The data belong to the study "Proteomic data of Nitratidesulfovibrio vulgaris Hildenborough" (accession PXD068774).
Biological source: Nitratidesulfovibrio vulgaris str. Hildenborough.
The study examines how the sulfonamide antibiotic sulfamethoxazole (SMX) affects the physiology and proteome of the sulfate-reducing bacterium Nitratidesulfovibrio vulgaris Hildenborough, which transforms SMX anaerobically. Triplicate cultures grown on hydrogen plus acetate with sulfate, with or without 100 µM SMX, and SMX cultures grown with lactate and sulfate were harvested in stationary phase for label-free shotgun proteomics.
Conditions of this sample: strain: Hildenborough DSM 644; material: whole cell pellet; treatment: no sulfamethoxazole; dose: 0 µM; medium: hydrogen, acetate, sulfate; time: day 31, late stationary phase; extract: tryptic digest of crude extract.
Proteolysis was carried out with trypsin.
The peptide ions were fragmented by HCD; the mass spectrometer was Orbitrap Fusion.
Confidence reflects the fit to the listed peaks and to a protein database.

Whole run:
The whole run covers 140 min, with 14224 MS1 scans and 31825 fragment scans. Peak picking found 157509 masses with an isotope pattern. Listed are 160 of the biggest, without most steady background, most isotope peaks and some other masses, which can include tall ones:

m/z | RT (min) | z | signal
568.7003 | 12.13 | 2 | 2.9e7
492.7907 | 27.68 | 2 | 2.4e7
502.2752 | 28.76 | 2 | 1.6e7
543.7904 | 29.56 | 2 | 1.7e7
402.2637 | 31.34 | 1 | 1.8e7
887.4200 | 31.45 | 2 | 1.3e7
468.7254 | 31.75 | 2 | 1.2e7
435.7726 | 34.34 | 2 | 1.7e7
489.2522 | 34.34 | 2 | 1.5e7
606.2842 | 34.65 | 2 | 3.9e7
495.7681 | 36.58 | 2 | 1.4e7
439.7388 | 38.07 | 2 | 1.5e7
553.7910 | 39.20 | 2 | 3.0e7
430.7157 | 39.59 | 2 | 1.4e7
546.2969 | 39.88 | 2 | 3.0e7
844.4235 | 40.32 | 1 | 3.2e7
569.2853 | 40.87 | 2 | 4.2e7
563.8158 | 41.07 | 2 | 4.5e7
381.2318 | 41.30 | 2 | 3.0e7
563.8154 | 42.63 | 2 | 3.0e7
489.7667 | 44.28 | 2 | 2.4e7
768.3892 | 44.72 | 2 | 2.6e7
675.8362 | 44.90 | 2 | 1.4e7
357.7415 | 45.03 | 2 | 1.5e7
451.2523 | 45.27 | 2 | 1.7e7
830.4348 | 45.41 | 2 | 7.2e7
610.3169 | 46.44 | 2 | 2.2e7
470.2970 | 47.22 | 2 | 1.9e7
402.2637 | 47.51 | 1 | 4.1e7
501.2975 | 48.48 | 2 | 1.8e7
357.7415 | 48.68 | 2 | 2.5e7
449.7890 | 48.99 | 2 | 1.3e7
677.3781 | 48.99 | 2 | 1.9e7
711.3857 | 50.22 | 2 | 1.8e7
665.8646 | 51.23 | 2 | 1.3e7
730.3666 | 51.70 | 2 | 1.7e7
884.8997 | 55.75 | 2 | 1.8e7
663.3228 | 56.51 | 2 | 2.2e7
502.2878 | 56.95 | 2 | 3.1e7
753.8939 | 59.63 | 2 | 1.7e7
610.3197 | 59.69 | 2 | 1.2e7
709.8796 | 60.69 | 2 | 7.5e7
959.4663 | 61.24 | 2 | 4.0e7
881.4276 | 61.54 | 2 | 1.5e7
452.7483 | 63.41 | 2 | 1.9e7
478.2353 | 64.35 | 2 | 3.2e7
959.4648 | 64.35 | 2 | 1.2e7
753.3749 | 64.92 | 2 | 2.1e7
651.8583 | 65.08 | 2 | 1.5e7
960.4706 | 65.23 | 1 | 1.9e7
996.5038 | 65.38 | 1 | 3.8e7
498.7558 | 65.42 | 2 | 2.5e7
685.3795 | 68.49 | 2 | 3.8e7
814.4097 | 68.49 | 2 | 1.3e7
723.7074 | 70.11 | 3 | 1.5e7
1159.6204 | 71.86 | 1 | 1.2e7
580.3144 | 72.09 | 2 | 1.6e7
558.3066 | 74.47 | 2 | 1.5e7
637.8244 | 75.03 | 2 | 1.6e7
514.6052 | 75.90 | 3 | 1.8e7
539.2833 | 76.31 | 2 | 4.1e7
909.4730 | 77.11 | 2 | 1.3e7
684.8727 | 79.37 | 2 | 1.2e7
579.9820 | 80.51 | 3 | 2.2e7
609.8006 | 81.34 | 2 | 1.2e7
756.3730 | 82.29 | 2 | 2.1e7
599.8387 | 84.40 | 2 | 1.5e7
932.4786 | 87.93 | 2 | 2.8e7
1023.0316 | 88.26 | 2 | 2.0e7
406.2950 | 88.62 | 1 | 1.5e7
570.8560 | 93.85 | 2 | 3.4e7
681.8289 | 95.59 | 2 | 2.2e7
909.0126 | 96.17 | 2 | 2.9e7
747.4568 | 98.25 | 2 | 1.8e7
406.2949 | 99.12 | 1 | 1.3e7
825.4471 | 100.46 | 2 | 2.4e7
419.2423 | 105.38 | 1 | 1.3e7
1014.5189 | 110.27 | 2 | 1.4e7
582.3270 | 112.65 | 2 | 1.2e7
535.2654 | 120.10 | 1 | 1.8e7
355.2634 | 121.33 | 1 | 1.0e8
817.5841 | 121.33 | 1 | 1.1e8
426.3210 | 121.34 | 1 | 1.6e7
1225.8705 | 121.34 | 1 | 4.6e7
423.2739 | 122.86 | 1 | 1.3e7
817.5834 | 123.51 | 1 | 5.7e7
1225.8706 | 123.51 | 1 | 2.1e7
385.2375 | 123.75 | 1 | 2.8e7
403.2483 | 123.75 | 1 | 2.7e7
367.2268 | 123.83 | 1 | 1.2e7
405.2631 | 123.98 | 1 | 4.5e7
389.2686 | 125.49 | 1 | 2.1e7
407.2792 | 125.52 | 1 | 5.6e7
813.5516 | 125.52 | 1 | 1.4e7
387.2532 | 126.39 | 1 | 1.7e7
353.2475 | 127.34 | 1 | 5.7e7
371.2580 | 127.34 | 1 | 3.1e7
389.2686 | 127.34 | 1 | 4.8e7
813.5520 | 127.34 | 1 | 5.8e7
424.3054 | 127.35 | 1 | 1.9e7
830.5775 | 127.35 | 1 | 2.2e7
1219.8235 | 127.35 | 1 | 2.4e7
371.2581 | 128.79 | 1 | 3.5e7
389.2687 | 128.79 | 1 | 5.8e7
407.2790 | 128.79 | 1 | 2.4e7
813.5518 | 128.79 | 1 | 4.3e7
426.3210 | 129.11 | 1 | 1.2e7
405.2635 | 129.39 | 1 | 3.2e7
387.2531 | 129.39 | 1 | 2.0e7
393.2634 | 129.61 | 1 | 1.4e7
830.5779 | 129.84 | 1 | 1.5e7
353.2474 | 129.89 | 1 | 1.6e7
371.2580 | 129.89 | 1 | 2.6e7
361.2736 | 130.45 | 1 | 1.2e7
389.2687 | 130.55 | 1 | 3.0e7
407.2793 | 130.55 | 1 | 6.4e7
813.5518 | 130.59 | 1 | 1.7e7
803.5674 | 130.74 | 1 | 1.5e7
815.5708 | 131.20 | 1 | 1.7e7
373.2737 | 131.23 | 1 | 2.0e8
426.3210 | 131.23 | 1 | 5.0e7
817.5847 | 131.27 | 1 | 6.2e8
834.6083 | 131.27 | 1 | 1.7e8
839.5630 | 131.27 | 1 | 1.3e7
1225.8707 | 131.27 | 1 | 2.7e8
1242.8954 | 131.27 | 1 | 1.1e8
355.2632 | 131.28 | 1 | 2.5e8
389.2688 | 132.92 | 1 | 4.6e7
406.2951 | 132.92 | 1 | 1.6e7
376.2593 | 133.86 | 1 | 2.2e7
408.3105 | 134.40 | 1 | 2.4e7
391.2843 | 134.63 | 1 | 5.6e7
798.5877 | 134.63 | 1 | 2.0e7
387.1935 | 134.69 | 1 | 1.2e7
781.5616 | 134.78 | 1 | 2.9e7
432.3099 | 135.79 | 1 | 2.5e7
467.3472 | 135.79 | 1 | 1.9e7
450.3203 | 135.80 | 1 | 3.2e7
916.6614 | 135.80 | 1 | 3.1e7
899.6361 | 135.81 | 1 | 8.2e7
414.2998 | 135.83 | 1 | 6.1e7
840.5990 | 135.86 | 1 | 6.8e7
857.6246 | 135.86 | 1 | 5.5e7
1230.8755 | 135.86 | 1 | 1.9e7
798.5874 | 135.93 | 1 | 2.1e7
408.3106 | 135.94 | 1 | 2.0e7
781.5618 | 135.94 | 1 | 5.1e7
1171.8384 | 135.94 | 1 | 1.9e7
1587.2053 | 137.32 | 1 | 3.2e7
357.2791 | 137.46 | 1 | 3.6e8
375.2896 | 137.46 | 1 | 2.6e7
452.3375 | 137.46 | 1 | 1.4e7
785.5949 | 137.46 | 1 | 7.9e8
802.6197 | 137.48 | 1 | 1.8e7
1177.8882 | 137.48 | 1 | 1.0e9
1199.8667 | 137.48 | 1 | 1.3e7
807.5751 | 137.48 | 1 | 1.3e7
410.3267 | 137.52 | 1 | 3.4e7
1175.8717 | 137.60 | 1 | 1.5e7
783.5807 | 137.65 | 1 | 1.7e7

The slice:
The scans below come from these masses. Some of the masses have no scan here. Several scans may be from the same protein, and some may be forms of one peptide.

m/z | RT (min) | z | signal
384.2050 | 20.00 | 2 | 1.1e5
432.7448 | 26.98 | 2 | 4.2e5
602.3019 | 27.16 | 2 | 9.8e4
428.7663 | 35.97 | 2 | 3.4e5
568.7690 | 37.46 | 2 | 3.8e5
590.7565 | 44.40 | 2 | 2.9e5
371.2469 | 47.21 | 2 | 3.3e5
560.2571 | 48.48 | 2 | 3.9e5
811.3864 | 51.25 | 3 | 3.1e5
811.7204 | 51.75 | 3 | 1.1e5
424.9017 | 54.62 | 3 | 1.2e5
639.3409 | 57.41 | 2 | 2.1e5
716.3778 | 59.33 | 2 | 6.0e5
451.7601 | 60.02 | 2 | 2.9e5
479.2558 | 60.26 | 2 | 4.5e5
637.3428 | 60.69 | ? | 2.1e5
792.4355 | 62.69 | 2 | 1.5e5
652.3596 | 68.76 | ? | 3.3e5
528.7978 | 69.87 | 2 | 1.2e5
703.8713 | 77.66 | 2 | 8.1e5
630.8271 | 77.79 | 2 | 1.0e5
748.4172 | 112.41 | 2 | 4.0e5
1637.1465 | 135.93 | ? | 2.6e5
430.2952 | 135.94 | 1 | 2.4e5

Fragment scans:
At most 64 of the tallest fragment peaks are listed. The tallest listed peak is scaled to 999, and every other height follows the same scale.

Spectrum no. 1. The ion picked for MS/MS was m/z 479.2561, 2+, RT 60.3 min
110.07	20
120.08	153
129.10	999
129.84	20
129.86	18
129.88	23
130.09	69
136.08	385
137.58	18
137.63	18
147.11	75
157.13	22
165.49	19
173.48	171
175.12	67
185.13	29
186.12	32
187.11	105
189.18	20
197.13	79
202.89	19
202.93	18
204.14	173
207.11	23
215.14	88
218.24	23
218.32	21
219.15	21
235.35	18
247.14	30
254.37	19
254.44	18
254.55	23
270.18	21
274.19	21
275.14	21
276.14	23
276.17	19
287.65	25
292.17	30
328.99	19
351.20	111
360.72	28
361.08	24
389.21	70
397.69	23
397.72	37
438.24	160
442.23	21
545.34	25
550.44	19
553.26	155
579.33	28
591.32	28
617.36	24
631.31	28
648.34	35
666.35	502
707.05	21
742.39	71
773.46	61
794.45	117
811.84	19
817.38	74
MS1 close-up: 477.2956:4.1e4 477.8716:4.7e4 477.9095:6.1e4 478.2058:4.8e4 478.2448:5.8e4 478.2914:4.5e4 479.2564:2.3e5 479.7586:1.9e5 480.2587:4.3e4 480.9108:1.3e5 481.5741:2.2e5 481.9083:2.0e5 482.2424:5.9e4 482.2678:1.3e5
Matched peaks: y1-18 (129.10), y6 (666.35), Y immonium (136.08), y2 (204.14), y4 (438.24), y5 (553.26), F immonium (120.08), y7 (794.45), y3 (351.20), y2-17 (187.11), y1 (147.11), y7-17(2+) (389.21), y1-17 (130.09), y7(2+) (397.72), y6-18 (648.34), y2-18 (186.12), b2 (292.17), b2-17 (275.14)
Call: YKLDSFGK
Reliability: 99%
Other contenders: none close

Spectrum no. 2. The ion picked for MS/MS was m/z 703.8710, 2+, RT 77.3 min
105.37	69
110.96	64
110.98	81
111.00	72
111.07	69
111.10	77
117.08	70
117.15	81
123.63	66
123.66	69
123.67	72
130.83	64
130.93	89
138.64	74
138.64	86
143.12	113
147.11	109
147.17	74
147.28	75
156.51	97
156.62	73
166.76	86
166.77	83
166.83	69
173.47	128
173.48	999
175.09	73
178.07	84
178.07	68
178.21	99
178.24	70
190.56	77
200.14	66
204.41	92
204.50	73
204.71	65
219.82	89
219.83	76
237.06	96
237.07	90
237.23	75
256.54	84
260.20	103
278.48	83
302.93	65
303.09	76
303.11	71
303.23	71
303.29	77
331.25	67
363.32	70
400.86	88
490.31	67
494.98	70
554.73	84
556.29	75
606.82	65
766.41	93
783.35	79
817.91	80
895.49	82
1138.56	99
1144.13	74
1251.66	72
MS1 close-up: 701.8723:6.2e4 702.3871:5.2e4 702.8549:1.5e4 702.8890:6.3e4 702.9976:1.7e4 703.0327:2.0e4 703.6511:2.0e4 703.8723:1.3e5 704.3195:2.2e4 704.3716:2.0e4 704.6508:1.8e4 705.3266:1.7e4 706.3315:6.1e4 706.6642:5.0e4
Matched peaks: y1 (147.11), y2 (260.20), y6 (766.41), y4 (490.31)
Call: VGINEQEFMVLK
Reliability: 90%
Other contenders: none close

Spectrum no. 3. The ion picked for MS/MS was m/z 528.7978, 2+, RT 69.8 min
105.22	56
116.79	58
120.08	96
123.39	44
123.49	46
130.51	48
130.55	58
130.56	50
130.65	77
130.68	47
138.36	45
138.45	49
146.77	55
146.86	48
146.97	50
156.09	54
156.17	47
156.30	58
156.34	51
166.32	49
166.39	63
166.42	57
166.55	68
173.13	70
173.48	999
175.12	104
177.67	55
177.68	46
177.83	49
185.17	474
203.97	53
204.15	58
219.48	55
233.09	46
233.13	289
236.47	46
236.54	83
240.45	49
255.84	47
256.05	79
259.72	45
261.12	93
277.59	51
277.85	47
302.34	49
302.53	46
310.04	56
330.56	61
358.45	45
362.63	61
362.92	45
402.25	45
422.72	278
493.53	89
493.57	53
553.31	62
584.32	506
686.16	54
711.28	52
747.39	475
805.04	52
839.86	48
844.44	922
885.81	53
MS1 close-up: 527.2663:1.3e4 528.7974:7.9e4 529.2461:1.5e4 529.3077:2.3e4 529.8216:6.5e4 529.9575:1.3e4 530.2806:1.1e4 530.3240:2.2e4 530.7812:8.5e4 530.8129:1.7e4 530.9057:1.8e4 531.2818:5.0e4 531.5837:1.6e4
Matched peaks: y6 (844.44), y4 (584.32), y5 (747.39), a2 (185.17), y6(2+) (422.72), y1 (175.12), F immonium (120.08)
Call: VIPYFYVR
Reliability: 90%
Other contenders: none close

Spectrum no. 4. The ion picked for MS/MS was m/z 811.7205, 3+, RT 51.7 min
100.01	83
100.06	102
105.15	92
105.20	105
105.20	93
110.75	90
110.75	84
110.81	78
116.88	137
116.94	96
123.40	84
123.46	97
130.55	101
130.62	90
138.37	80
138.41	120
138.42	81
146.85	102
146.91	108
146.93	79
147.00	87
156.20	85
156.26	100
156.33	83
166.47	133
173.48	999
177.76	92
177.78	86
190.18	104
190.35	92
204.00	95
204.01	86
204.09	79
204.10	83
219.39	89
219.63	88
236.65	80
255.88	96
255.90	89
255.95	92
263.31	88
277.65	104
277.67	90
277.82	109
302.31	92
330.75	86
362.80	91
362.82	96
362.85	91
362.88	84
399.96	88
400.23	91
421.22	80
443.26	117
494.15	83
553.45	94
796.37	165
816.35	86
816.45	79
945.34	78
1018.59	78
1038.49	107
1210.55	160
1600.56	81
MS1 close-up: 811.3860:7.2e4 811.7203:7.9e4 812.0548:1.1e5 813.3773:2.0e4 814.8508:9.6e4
Matched peaks: y8 (796.37), y12 (1210.55), b11 (1038.49)
Call: LDQPQADAAGALAPSTEPGHDGASR with an M+1 precursor
Reliability: 60%
Other contenders: none close

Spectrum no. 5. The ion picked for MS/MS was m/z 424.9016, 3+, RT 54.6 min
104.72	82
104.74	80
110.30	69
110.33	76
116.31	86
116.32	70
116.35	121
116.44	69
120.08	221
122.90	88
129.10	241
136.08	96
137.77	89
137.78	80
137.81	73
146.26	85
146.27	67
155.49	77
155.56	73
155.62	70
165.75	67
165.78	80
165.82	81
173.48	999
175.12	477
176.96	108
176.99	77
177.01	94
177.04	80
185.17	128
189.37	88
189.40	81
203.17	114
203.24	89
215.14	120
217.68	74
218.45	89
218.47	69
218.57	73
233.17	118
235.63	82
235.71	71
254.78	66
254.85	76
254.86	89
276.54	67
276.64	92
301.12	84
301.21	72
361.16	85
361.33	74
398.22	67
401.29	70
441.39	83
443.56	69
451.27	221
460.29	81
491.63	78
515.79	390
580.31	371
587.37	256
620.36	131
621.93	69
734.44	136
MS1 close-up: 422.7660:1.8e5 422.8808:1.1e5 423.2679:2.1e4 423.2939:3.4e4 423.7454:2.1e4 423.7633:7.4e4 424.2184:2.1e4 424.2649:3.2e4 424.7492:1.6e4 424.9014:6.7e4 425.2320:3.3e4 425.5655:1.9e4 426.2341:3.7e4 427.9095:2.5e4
Matched peaks: y1 (175.12), y9(2+) (515.79), y10(2+) (580.31), y8(2+) (451.27), a2 (215.14), y4 (460.29)
Call: LEEGRIDTLAR
Reliability: 90%
Other contenders: none close

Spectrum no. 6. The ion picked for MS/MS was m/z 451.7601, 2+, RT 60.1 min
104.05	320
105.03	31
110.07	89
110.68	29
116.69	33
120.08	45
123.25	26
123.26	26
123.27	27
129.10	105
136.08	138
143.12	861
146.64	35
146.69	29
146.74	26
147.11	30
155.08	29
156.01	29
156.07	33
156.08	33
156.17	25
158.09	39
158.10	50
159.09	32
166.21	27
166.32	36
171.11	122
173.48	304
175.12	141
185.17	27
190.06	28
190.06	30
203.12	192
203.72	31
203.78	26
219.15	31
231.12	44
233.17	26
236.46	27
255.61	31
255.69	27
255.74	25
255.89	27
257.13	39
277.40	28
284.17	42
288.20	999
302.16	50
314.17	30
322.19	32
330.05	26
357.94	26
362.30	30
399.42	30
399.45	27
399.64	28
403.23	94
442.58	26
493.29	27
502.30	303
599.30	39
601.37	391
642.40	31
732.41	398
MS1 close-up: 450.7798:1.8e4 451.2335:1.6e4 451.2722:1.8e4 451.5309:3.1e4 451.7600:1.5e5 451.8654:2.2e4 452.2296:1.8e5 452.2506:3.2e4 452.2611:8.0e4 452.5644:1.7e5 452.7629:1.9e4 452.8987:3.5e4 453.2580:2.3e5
Matched peaks: y2 (288.20), a2 (143.12), y6 (732.41), y5 (601.37), M immonium (104.05), y4 (502.30), int MV-28 (203.12), y1 (175.12), b2 (171.11), y3 (403.23), b3 (302.16), int MV (231.12), y1-17 (158.09), int VVD (314.17)
Call: GLMVVDIR
Reliability: 99%
Other contenders: none close

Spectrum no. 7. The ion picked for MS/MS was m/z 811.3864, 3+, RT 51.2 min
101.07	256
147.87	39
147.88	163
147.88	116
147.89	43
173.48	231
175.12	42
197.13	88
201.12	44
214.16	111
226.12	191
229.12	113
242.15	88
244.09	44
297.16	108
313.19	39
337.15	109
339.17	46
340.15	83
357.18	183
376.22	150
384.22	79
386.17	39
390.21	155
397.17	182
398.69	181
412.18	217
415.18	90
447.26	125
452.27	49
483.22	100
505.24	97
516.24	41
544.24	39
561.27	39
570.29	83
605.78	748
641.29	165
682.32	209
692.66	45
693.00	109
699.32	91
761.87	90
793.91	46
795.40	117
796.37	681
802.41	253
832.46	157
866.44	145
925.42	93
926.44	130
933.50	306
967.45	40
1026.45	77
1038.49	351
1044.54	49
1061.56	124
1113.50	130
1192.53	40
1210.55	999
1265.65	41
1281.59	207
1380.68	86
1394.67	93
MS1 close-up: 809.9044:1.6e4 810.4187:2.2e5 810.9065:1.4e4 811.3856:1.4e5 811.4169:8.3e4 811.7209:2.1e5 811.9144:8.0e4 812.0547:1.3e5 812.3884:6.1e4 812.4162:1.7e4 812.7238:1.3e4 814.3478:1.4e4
Matched peaks: y12 (1210.55), y12(2+) (605.78), y8 (796.37), b11 (1038.49), Q immonium (101.07), int PQAD (412.18), y13 (1281.59), int QP (226.12), b3 (357.18), y8(2+) (398.69), y13(2+) (641.29), y4 (390.21), y11 (1113.50), b2 (229.12), y22(3+) 13C (693.00), int PQA (297.16), int PQADA (483.22), y5 (505.24), y9 (925.42), y14 (1394.67), y7 (699.32), int PSTE (415.18), y16(2+) (761.87), int GAL (242.15), b3-17 (340.15), y10 (1026.45), b3-18 (339.17), y22(3+) (692.66), int DQ (244.09), a2 (201.12), y1 (175.12), b10 (967.45), int AGAL (313.19), int QADA (386.17)
Call: LDQPQADAAGALAPSTEPGHDGASR
Reliability: 99%
Other contenders: none close

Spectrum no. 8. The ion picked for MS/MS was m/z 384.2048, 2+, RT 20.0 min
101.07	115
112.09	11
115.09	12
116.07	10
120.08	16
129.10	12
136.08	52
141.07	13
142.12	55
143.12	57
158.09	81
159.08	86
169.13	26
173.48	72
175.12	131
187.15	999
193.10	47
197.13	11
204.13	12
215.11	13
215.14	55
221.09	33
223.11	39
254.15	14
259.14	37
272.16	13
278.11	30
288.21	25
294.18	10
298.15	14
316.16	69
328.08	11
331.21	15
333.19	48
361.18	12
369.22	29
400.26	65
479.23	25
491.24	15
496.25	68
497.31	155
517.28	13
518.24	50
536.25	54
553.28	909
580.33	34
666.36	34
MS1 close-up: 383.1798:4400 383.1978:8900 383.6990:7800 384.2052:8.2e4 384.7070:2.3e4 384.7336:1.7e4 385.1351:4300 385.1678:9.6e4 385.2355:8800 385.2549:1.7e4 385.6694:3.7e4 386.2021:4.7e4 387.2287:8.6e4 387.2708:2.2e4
Matched peaks: a2 (187.15), y5 (553.28), y1 (175.12), int GT (159.08), y1-17 (158.09), y3-17 (316.16), y4 (496.25), b2 (215.14), y5-17 (536.25), Y immonium (136.08), y3 (333.19), int GY-28 (193.10), y2-17 (259.14), y6 (666.36), int GY (221.09), int GYG (278.11), y4-17 (479.23), b3-18 (254.15), int GT-18 (141.07), b3 (272.16), R-17 immonium (112.09), b2-18 (197.13)
Call: TIGYGTR
Reliability: 90%
Other contenders: none close

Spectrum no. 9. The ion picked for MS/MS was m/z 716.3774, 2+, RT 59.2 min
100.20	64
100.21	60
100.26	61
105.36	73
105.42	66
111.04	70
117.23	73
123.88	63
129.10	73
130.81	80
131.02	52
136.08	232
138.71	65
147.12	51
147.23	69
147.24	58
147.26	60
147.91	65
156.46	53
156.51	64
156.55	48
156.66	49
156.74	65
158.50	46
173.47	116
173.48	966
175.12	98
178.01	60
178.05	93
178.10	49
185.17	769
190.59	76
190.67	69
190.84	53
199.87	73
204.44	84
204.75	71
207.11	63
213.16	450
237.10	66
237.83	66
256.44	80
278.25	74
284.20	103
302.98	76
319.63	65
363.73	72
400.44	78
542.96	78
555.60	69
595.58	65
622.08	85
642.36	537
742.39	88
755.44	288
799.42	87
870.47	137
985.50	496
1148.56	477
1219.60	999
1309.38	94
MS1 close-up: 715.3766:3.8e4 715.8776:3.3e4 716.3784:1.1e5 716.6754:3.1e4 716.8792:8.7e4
Matched peaks: y11 (1219.60), a2 (185.17), y6 (642.36), y9 (985.50), y10 (1148.56), b2 (213.16), y7 (755.44), Y immonium (136.08), y8 (870.47), b3 (284.20), y1 (175.12)
Call: VIAYDDLGPEAIR
Reliability: 99%
Other contenders: none close

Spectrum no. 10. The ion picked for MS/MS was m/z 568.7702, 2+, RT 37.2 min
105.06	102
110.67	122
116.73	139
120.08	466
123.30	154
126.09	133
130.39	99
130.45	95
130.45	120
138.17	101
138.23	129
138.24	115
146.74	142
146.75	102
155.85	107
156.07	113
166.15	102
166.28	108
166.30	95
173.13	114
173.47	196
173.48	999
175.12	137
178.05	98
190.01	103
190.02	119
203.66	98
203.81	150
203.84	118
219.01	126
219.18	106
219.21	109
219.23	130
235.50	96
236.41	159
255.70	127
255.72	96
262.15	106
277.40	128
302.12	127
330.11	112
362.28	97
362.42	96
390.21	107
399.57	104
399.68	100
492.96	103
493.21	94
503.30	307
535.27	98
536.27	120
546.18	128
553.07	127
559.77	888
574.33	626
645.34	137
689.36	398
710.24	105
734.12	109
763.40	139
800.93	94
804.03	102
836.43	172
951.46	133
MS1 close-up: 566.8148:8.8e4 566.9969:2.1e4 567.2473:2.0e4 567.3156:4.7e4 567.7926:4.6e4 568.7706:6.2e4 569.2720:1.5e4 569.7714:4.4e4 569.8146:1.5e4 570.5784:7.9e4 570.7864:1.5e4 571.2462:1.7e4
Matched peaks: p-18(2+) (559.77), y5 (574.33), F immonium (120.08), y6 (689.36), y4 (503.30), y7 (836.43), y1 (175.12), y8 (951.46), b5-17 (546.18), y3 (390.21), y2 (262.15)
Call: QGDFDALQSR
Reliability: 99%
Other contenders: none close

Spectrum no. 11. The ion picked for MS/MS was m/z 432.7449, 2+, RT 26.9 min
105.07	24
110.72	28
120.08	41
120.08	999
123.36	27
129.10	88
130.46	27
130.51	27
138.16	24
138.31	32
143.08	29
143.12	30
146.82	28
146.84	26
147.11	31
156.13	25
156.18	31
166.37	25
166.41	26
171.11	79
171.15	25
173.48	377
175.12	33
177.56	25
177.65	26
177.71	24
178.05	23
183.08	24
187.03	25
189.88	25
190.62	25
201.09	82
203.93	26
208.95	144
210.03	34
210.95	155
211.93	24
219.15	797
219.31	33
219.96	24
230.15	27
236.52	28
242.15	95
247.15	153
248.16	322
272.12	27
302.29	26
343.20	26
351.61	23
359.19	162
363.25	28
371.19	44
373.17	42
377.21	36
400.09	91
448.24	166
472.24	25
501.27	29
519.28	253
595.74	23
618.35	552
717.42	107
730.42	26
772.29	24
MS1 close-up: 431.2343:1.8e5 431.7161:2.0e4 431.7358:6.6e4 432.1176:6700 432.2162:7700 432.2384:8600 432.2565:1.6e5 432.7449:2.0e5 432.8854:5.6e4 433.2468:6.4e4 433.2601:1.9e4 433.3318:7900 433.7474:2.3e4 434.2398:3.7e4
Matched peaks: F immonium (120.08), a2 (219.15), y6 (618.35), y2 (248.16), y5 (519.28), y4 (448.24), y3-18 (359.19), b2 (247.15), y7 (717.42), int VAA (242.15), y1-18 (129.10), int AE (201.09), int VA (171.11), int VAAE (371.19), int AAET (373.17), y3 (377.21), y1 (147.11), int VA-28 (143.12), y5-18 (501.27), int AA (143.08), int AAE (272.12), y2-18 (230.15), int AE-18 (183.08)
Call: FVVAAETK
Reliability: 99%
Other contenders: none close

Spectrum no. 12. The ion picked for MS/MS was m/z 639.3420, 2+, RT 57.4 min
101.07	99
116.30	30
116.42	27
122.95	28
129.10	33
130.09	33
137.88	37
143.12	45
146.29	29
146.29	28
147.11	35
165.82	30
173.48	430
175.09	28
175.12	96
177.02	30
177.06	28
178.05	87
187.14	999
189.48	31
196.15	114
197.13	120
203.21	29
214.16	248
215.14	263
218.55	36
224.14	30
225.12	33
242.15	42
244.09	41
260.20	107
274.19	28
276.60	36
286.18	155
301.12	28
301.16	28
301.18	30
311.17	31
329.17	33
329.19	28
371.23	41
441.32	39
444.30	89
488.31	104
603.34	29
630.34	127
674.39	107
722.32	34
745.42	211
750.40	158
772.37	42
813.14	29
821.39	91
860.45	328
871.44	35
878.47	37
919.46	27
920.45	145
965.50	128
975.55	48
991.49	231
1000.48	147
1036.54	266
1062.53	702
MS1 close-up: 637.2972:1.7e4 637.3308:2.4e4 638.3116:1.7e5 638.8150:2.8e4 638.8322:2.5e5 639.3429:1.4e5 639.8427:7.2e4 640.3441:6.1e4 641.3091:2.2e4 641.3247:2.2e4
Matched peaks: y7-18 (860.45), y9 (1036.54), a2 (214.16), y6 (750.40), b9-18 (1000.48), y8 (965.50), p-18(2+) (630.34), y2 (260.20), y4 (488.31), a1 (101.07), b2 (242.15), b7-18 (772.37), y3-18 (371.23), y7 (878.47), y1 (147.11), b8-18 (871.44), y1-18 (129.10), b2-17 (225.12), y1-17 (130.09), b2-18 (224.14), y5 (603.34)
Call: QIASQFDVELK
Reliability: 99%
Other contenders: none close

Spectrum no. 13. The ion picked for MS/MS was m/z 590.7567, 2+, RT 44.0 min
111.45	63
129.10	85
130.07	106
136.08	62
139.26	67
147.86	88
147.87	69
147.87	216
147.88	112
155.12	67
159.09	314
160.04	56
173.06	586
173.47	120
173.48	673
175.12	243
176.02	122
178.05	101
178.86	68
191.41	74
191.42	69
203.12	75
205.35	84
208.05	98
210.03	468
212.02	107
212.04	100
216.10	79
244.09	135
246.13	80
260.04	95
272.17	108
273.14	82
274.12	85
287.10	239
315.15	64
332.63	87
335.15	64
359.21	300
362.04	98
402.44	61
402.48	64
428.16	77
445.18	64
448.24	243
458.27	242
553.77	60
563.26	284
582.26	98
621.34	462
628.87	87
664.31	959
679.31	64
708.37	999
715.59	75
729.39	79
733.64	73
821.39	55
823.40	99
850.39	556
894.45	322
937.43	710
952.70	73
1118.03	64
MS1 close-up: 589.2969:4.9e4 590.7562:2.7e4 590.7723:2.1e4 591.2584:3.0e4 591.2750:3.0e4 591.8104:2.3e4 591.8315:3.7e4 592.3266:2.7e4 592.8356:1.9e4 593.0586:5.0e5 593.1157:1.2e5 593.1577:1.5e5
Matched peaks: y5 (664.31), y7 (937.43), b2 (173.06), y6 (850.39), W immonium (159.09), y4 (563.26), y1 (175.12), y3 (448.24), b3 (244.09), a3 (216.10), y2 (335.15)
Call: DGASWTDIC[+57.0215]R
Reliability: 99%
Other contenders: none close

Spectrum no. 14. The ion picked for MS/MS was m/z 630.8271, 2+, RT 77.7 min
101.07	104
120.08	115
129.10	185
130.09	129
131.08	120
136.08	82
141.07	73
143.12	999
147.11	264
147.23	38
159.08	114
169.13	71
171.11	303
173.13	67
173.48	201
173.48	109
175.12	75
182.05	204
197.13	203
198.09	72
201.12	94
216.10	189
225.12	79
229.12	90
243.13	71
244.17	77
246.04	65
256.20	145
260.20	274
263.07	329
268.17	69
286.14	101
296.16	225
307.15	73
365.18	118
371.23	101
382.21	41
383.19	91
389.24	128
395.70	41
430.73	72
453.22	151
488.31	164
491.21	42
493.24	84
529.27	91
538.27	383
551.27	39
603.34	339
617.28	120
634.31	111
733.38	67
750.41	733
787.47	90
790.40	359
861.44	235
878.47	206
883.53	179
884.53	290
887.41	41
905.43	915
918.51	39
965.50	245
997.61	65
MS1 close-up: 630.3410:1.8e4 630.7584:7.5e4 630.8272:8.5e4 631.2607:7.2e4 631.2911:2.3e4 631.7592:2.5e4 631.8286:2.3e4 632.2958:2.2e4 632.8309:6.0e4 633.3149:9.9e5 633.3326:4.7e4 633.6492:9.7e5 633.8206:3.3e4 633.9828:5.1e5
Compared with scan 12, the neutral mass is about 17.03 Da lighter. Shared peaks include that scan's y1, y2, y4, y5, y6, y7 and y8. Shifted by that mass: scan 12's b2 to 225.12.
Matched peaks: y6 (750.41), y5 (603.34), y2 (260.20), y1 (147.11), y8 (965.50), y7-17 (861.44), b3 (296.16), y7 (878.47), a2 (197.13), y1-18 (129.10), y4 (488.31), y1-17 (130.09), y3 (389.24), b4-18 (365.18), F immonium (120.08), Q immonium (101.07), y3-18 (371.23), b4 (383.19), b5-18 (493.24), b2 (225.12), y7-18(2+) (430.73), a3 (268.17), y6-17 (733.38), int FDVE (491.21)
Call: [-17.0265]-QIASQFDVELK
Reliability: 99%
Other contenders: none close

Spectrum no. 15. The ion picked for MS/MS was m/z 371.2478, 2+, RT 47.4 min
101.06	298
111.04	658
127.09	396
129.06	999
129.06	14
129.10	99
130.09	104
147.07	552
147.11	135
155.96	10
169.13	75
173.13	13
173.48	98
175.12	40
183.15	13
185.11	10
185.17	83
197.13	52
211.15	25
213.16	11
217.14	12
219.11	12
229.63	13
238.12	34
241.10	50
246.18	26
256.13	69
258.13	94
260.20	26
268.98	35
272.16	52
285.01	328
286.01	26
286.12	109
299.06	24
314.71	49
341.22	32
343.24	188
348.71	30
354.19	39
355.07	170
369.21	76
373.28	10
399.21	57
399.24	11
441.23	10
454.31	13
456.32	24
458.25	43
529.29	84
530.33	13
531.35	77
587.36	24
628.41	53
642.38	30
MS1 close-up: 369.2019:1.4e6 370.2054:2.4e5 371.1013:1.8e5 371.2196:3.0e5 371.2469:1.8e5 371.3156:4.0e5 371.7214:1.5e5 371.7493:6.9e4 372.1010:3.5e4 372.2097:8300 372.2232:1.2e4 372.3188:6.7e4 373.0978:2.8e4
Matched peaks: y1 (147.11), y1-17 (130.09), y1-18 (129.10), y5 (531.35), b4 (369.21), y6 (628.41), y6(2+) (314.71), a4 (341.22), y2 (260.20), b2 (211.15), a2 (183.15), y3 (373.28)
Call: LPSALLK
Reliability: 90%
Other contenders: none close

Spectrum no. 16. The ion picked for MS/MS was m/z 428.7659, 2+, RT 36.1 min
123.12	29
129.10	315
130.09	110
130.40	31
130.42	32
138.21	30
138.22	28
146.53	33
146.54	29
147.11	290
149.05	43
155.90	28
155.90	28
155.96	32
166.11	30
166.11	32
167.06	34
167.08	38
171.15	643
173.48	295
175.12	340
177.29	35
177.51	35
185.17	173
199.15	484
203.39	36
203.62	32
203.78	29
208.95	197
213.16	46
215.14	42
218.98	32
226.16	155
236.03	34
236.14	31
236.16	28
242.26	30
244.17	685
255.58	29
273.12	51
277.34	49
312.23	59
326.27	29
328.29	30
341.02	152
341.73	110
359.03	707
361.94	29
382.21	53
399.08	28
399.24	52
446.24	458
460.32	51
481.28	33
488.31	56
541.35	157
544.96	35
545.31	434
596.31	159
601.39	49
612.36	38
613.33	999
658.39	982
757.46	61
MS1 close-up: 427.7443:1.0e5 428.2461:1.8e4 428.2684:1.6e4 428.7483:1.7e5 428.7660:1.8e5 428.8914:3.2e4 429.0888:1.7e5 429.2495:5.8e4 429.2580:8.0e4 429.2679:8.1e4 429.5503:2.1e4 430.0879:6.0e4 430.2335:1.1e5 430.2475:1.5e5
Matched peaks: y6 (658.39), a2 (171.15), b2 (199.15), y4 (446.24), y5 (545.31), y1 (175.12), y7 (757.46), b3 (312.23), y2-17 (273.12)
Call: VVLVGVDR
Reliability: 99%
Other contenders: none close

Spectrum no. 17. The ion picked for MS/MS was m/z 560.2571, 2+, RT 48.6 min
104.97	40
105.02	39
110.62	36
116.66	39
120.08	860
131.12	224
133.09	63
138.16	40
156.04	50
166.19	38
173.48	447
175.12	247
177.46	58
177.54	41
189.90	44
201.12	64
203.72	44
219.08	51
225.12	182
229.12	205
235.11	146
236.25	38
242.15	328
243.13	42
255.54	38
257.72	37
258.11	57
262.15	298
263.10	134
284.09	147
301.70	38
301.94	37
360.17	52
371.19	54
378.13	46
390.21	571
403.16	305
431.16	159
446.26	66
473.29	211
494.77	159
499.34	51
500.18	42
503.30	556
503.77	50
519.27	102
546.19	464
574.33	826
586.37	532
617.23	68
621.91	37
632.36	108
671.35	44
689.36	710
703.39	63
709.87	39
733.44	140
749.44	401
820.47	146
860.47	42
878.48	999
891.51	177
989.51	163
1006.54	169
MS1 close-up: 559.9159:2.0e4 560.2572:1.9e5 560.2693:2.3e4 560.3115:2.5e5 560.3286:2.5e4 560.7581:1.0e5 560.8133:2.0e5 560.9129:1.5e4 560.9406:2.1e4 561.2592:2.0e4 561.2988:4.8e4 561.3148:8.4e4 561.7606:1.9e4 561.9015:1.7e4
Relative to scan 10, this peptide measures about 17.03 Da lighter. Recurring here: scan 10's y1, y2, y3, y4, y5 and y6.
Matched peaks: F immonium (120.08), y5 (574.33), y6 (689.36), y3 (390.21), y4 (503.30), b5 (546.19), a4 (403.16), y2 (262.15), y1 (175.12), b4 (431.16), b3 (284.09), int DF-28 (235.11), int DF (263.10), b6 (617.23), int DFD (378.13), y6-18 (671.35)
Call: [-17.0265]-QGDFDALQSR
Reliability: 99%
Other contenders: none close
Apparently also in the isolation window: LQEYIGQLR (2+, m/z 560.31): b2 (242.15), b3 (371.19), y4 (473.29), y5 (586.37), y6 (749.44), y7 (878.48), y8 (1006.54)

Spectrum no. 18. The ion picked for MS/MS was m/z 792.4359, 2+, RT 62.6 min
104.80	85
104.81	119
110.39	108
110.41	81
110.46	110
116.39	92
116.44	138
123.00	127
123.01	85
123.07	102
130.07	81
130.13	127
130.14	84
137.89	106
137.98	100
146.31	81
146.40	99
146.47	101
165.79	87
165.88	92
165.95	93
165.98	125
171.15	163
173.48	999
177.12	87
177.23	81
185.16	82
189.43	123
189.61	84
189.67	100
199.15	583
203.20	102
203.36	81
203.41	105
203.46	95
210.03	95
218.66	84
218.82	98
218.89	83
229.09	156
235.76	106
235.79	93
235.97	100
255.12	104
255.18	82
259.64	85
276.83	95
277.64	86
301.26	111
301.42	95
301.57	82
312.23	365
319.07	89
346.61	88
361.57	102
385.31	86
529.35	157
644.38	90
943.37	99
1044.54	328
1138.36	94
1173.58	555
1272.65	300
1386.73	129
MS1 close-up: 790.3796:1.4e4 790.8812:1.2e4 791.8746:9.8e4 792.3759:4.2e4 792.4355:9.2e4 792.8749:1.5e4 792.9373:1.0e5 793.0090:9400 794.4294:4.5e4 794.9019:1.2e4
Matched peaks: b2 (199.15), y11 (1173.58), b3 (312.23), y10 (1044.54), y12 (1272.65), a2 (171.15), y5 (529.35), y6 (644.38)
Call: VVIVEDEGVDAALVR
Reliability: 90%
Other contenders: none close

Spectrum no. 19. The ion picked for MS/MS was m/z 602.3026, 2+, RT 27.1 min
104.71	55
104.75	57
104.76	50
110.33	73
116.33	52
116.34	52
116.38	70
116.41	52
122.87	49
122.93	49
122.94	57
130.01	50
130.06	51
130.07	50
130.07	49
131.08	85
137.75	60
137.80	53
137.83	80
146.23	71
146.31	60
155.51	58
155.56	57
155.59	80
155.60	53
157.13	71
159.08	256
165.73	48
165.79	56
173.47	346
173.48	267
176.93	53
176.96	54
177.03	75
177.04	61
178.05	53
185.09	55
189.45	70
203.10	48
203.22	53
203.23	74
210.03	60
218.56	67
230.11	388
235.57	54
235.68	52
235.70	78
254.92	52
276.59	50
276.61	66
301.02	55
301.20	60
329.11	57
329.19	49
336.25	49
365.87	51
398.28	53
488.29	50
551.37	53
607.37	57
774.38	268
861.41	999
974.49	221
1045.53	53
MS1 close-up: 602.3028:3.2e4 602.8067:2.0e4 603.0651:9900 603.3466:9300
Matched peaks: y8 (861.41), b3 (230.11), y7 (774.38), b2 (159.08), y9 (974.49), a2 (131.08), y10 (1045.53), y4 (488.29)
Call: SAALSGNDELAR
Reliability: 90%
Other contenders: none close

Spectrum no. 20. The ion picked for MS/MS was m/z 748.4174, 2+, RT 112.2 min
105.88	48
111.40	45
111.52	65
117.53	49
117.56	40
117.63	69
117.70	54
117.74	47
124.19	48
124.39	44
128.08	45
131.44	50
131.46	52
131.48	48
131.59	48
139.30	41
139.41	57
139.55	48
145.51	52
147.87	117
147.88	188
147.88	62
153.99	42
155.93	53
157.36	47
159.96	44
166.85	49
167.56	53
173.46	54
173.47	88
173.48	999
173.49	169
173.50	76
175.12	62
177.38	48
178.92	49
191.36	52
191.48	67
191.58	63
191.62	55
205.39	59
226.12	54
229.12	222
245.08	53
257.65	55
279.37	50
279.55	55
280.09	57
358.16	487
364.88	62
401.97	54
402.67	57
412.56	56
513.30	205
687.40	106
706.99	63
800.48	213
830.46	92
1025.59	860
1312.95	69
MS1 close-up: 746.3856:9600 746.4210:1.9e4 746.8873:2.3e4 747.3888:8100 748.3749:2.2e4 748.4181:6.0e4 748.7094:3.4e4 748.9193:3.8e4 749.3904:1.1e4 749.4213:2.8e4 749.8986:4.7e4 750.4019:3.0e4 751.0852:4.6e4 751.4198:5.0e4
Matched peaks: y8 (1025.59), b3 (358.16), b2 (229.12), y6 (800.48), y8(2+) (513.30), y5 (687.40), y1 (175.12)
Call: IDELPQLWNVLR
Reliability: 75%
Other contenders: LDELPQLWNVLR (25%)

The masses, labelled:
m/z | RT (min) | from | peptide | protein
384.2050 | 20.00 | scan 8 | TIGYGTR | Uncharacterized protein (Q726J0)
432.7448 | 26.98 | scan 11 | FVVAAETK | TPR domain protein (Q72AR2)
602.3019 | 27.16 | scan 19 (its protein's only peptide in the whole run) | SAALSGNDELAR | Glycosyl transferase, group 2 family protein (Q729J6) (rests on one peptide)
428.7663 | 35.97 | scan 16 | VVLVGVDR | Exopolysaccharide biosynthesis protein, putative (Q72F87)
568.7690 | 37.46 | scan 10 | QGDFDALQSR | TPR domain protein (Q72AR2)
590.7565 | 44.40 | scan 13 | DGASWTDIC[+57.0215]R | Uncharacterized protein (Q726J0)
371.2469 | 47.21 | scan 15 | LPSALLK | TPR domain protein (Q72AR2)
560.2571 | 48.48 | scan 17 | [-17.0265]-QGDFDALQSR | TPR domain protein (Q72AR2)
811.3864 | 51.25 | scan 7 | LDQPQADAAGALAPSTEPGHDGASR | TPR domain protein (Q72AR2)
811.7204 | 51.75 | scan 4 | LDQPQADAAGALAPSTEPGHDGASR with an M+1 precursor (uncertain) | TPR domain protein (Q72AR2), if the peptide is right
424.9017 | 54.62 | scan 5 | LEEGRIDTLAR | Uncharacterized protein (Q726J0)
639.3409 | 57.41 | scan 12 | QIASQFDVELK | TPR domain protein (Q72AR2)
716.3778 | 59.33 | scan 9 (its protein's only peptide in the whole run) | VIAYDDLGPEAIR | Tartrate dehydratase beta subunit, putative (Q726A8) (rests on one peptide)
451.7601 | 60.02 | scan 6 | GLMVVDIR | Exopolysaccharide biosynthesis protein, putative (Q72F87)
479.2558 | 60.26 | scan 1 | YKLDSFGK | TPR domain protein (Q72AR2)
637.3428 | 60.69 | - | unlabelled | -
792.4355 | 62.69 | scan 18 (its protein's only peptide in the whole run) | VVIVEDEGVDAALVR | Uncharacterized protein (A0A0H3A7C6) (rests on one peptide)
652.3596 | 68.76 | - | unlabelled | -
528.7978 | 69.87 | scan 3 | VIPYFYVR | Exopolysaccharide biosynthesis protein, putative (Q72F87)
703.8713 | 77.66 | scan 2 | VGINEQEFMVLK | Exopolysaccharide biosynthesis protein, putative (Q72F87)
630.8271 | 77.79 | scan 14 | [-17.0265]-QIASQFDVELK | TPR domain protein (Q72AR2)
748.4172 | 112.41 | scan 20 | IDELPQLWNVLR (I or L uncertain) | Exopolysaccharide biosynthesis protein, putative (Q72F87)
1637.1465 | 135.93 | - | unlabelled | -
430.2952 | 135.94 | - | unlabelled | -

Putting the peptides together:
- Scans 1, 7, 10, 11, 12, 14, 15 and 17: 6 peptides of TPR domain protein (DVU_1930, Q72AR2). These scans cover residues 25-34, 82-89, 109-152 and 264-270 of its 312 residues. Scan 4 may belong here too.
- Scans 2, 3, 6, 16 and 20: 5 peptides of Exopolysaccharide biosynthesis protein, putative (DVU_0327, Q72F87). These scans cover residues 106-113, 188-195, 274-285, 320-331 and 353-360 of its 421 residues.
- Scans 5, 8 and 13: 3 peptides of Uncharacterized protein (DVU_3117, Q726J0). These scans cover residues 83-93, 108-117 and 125-131 of its 194 residues.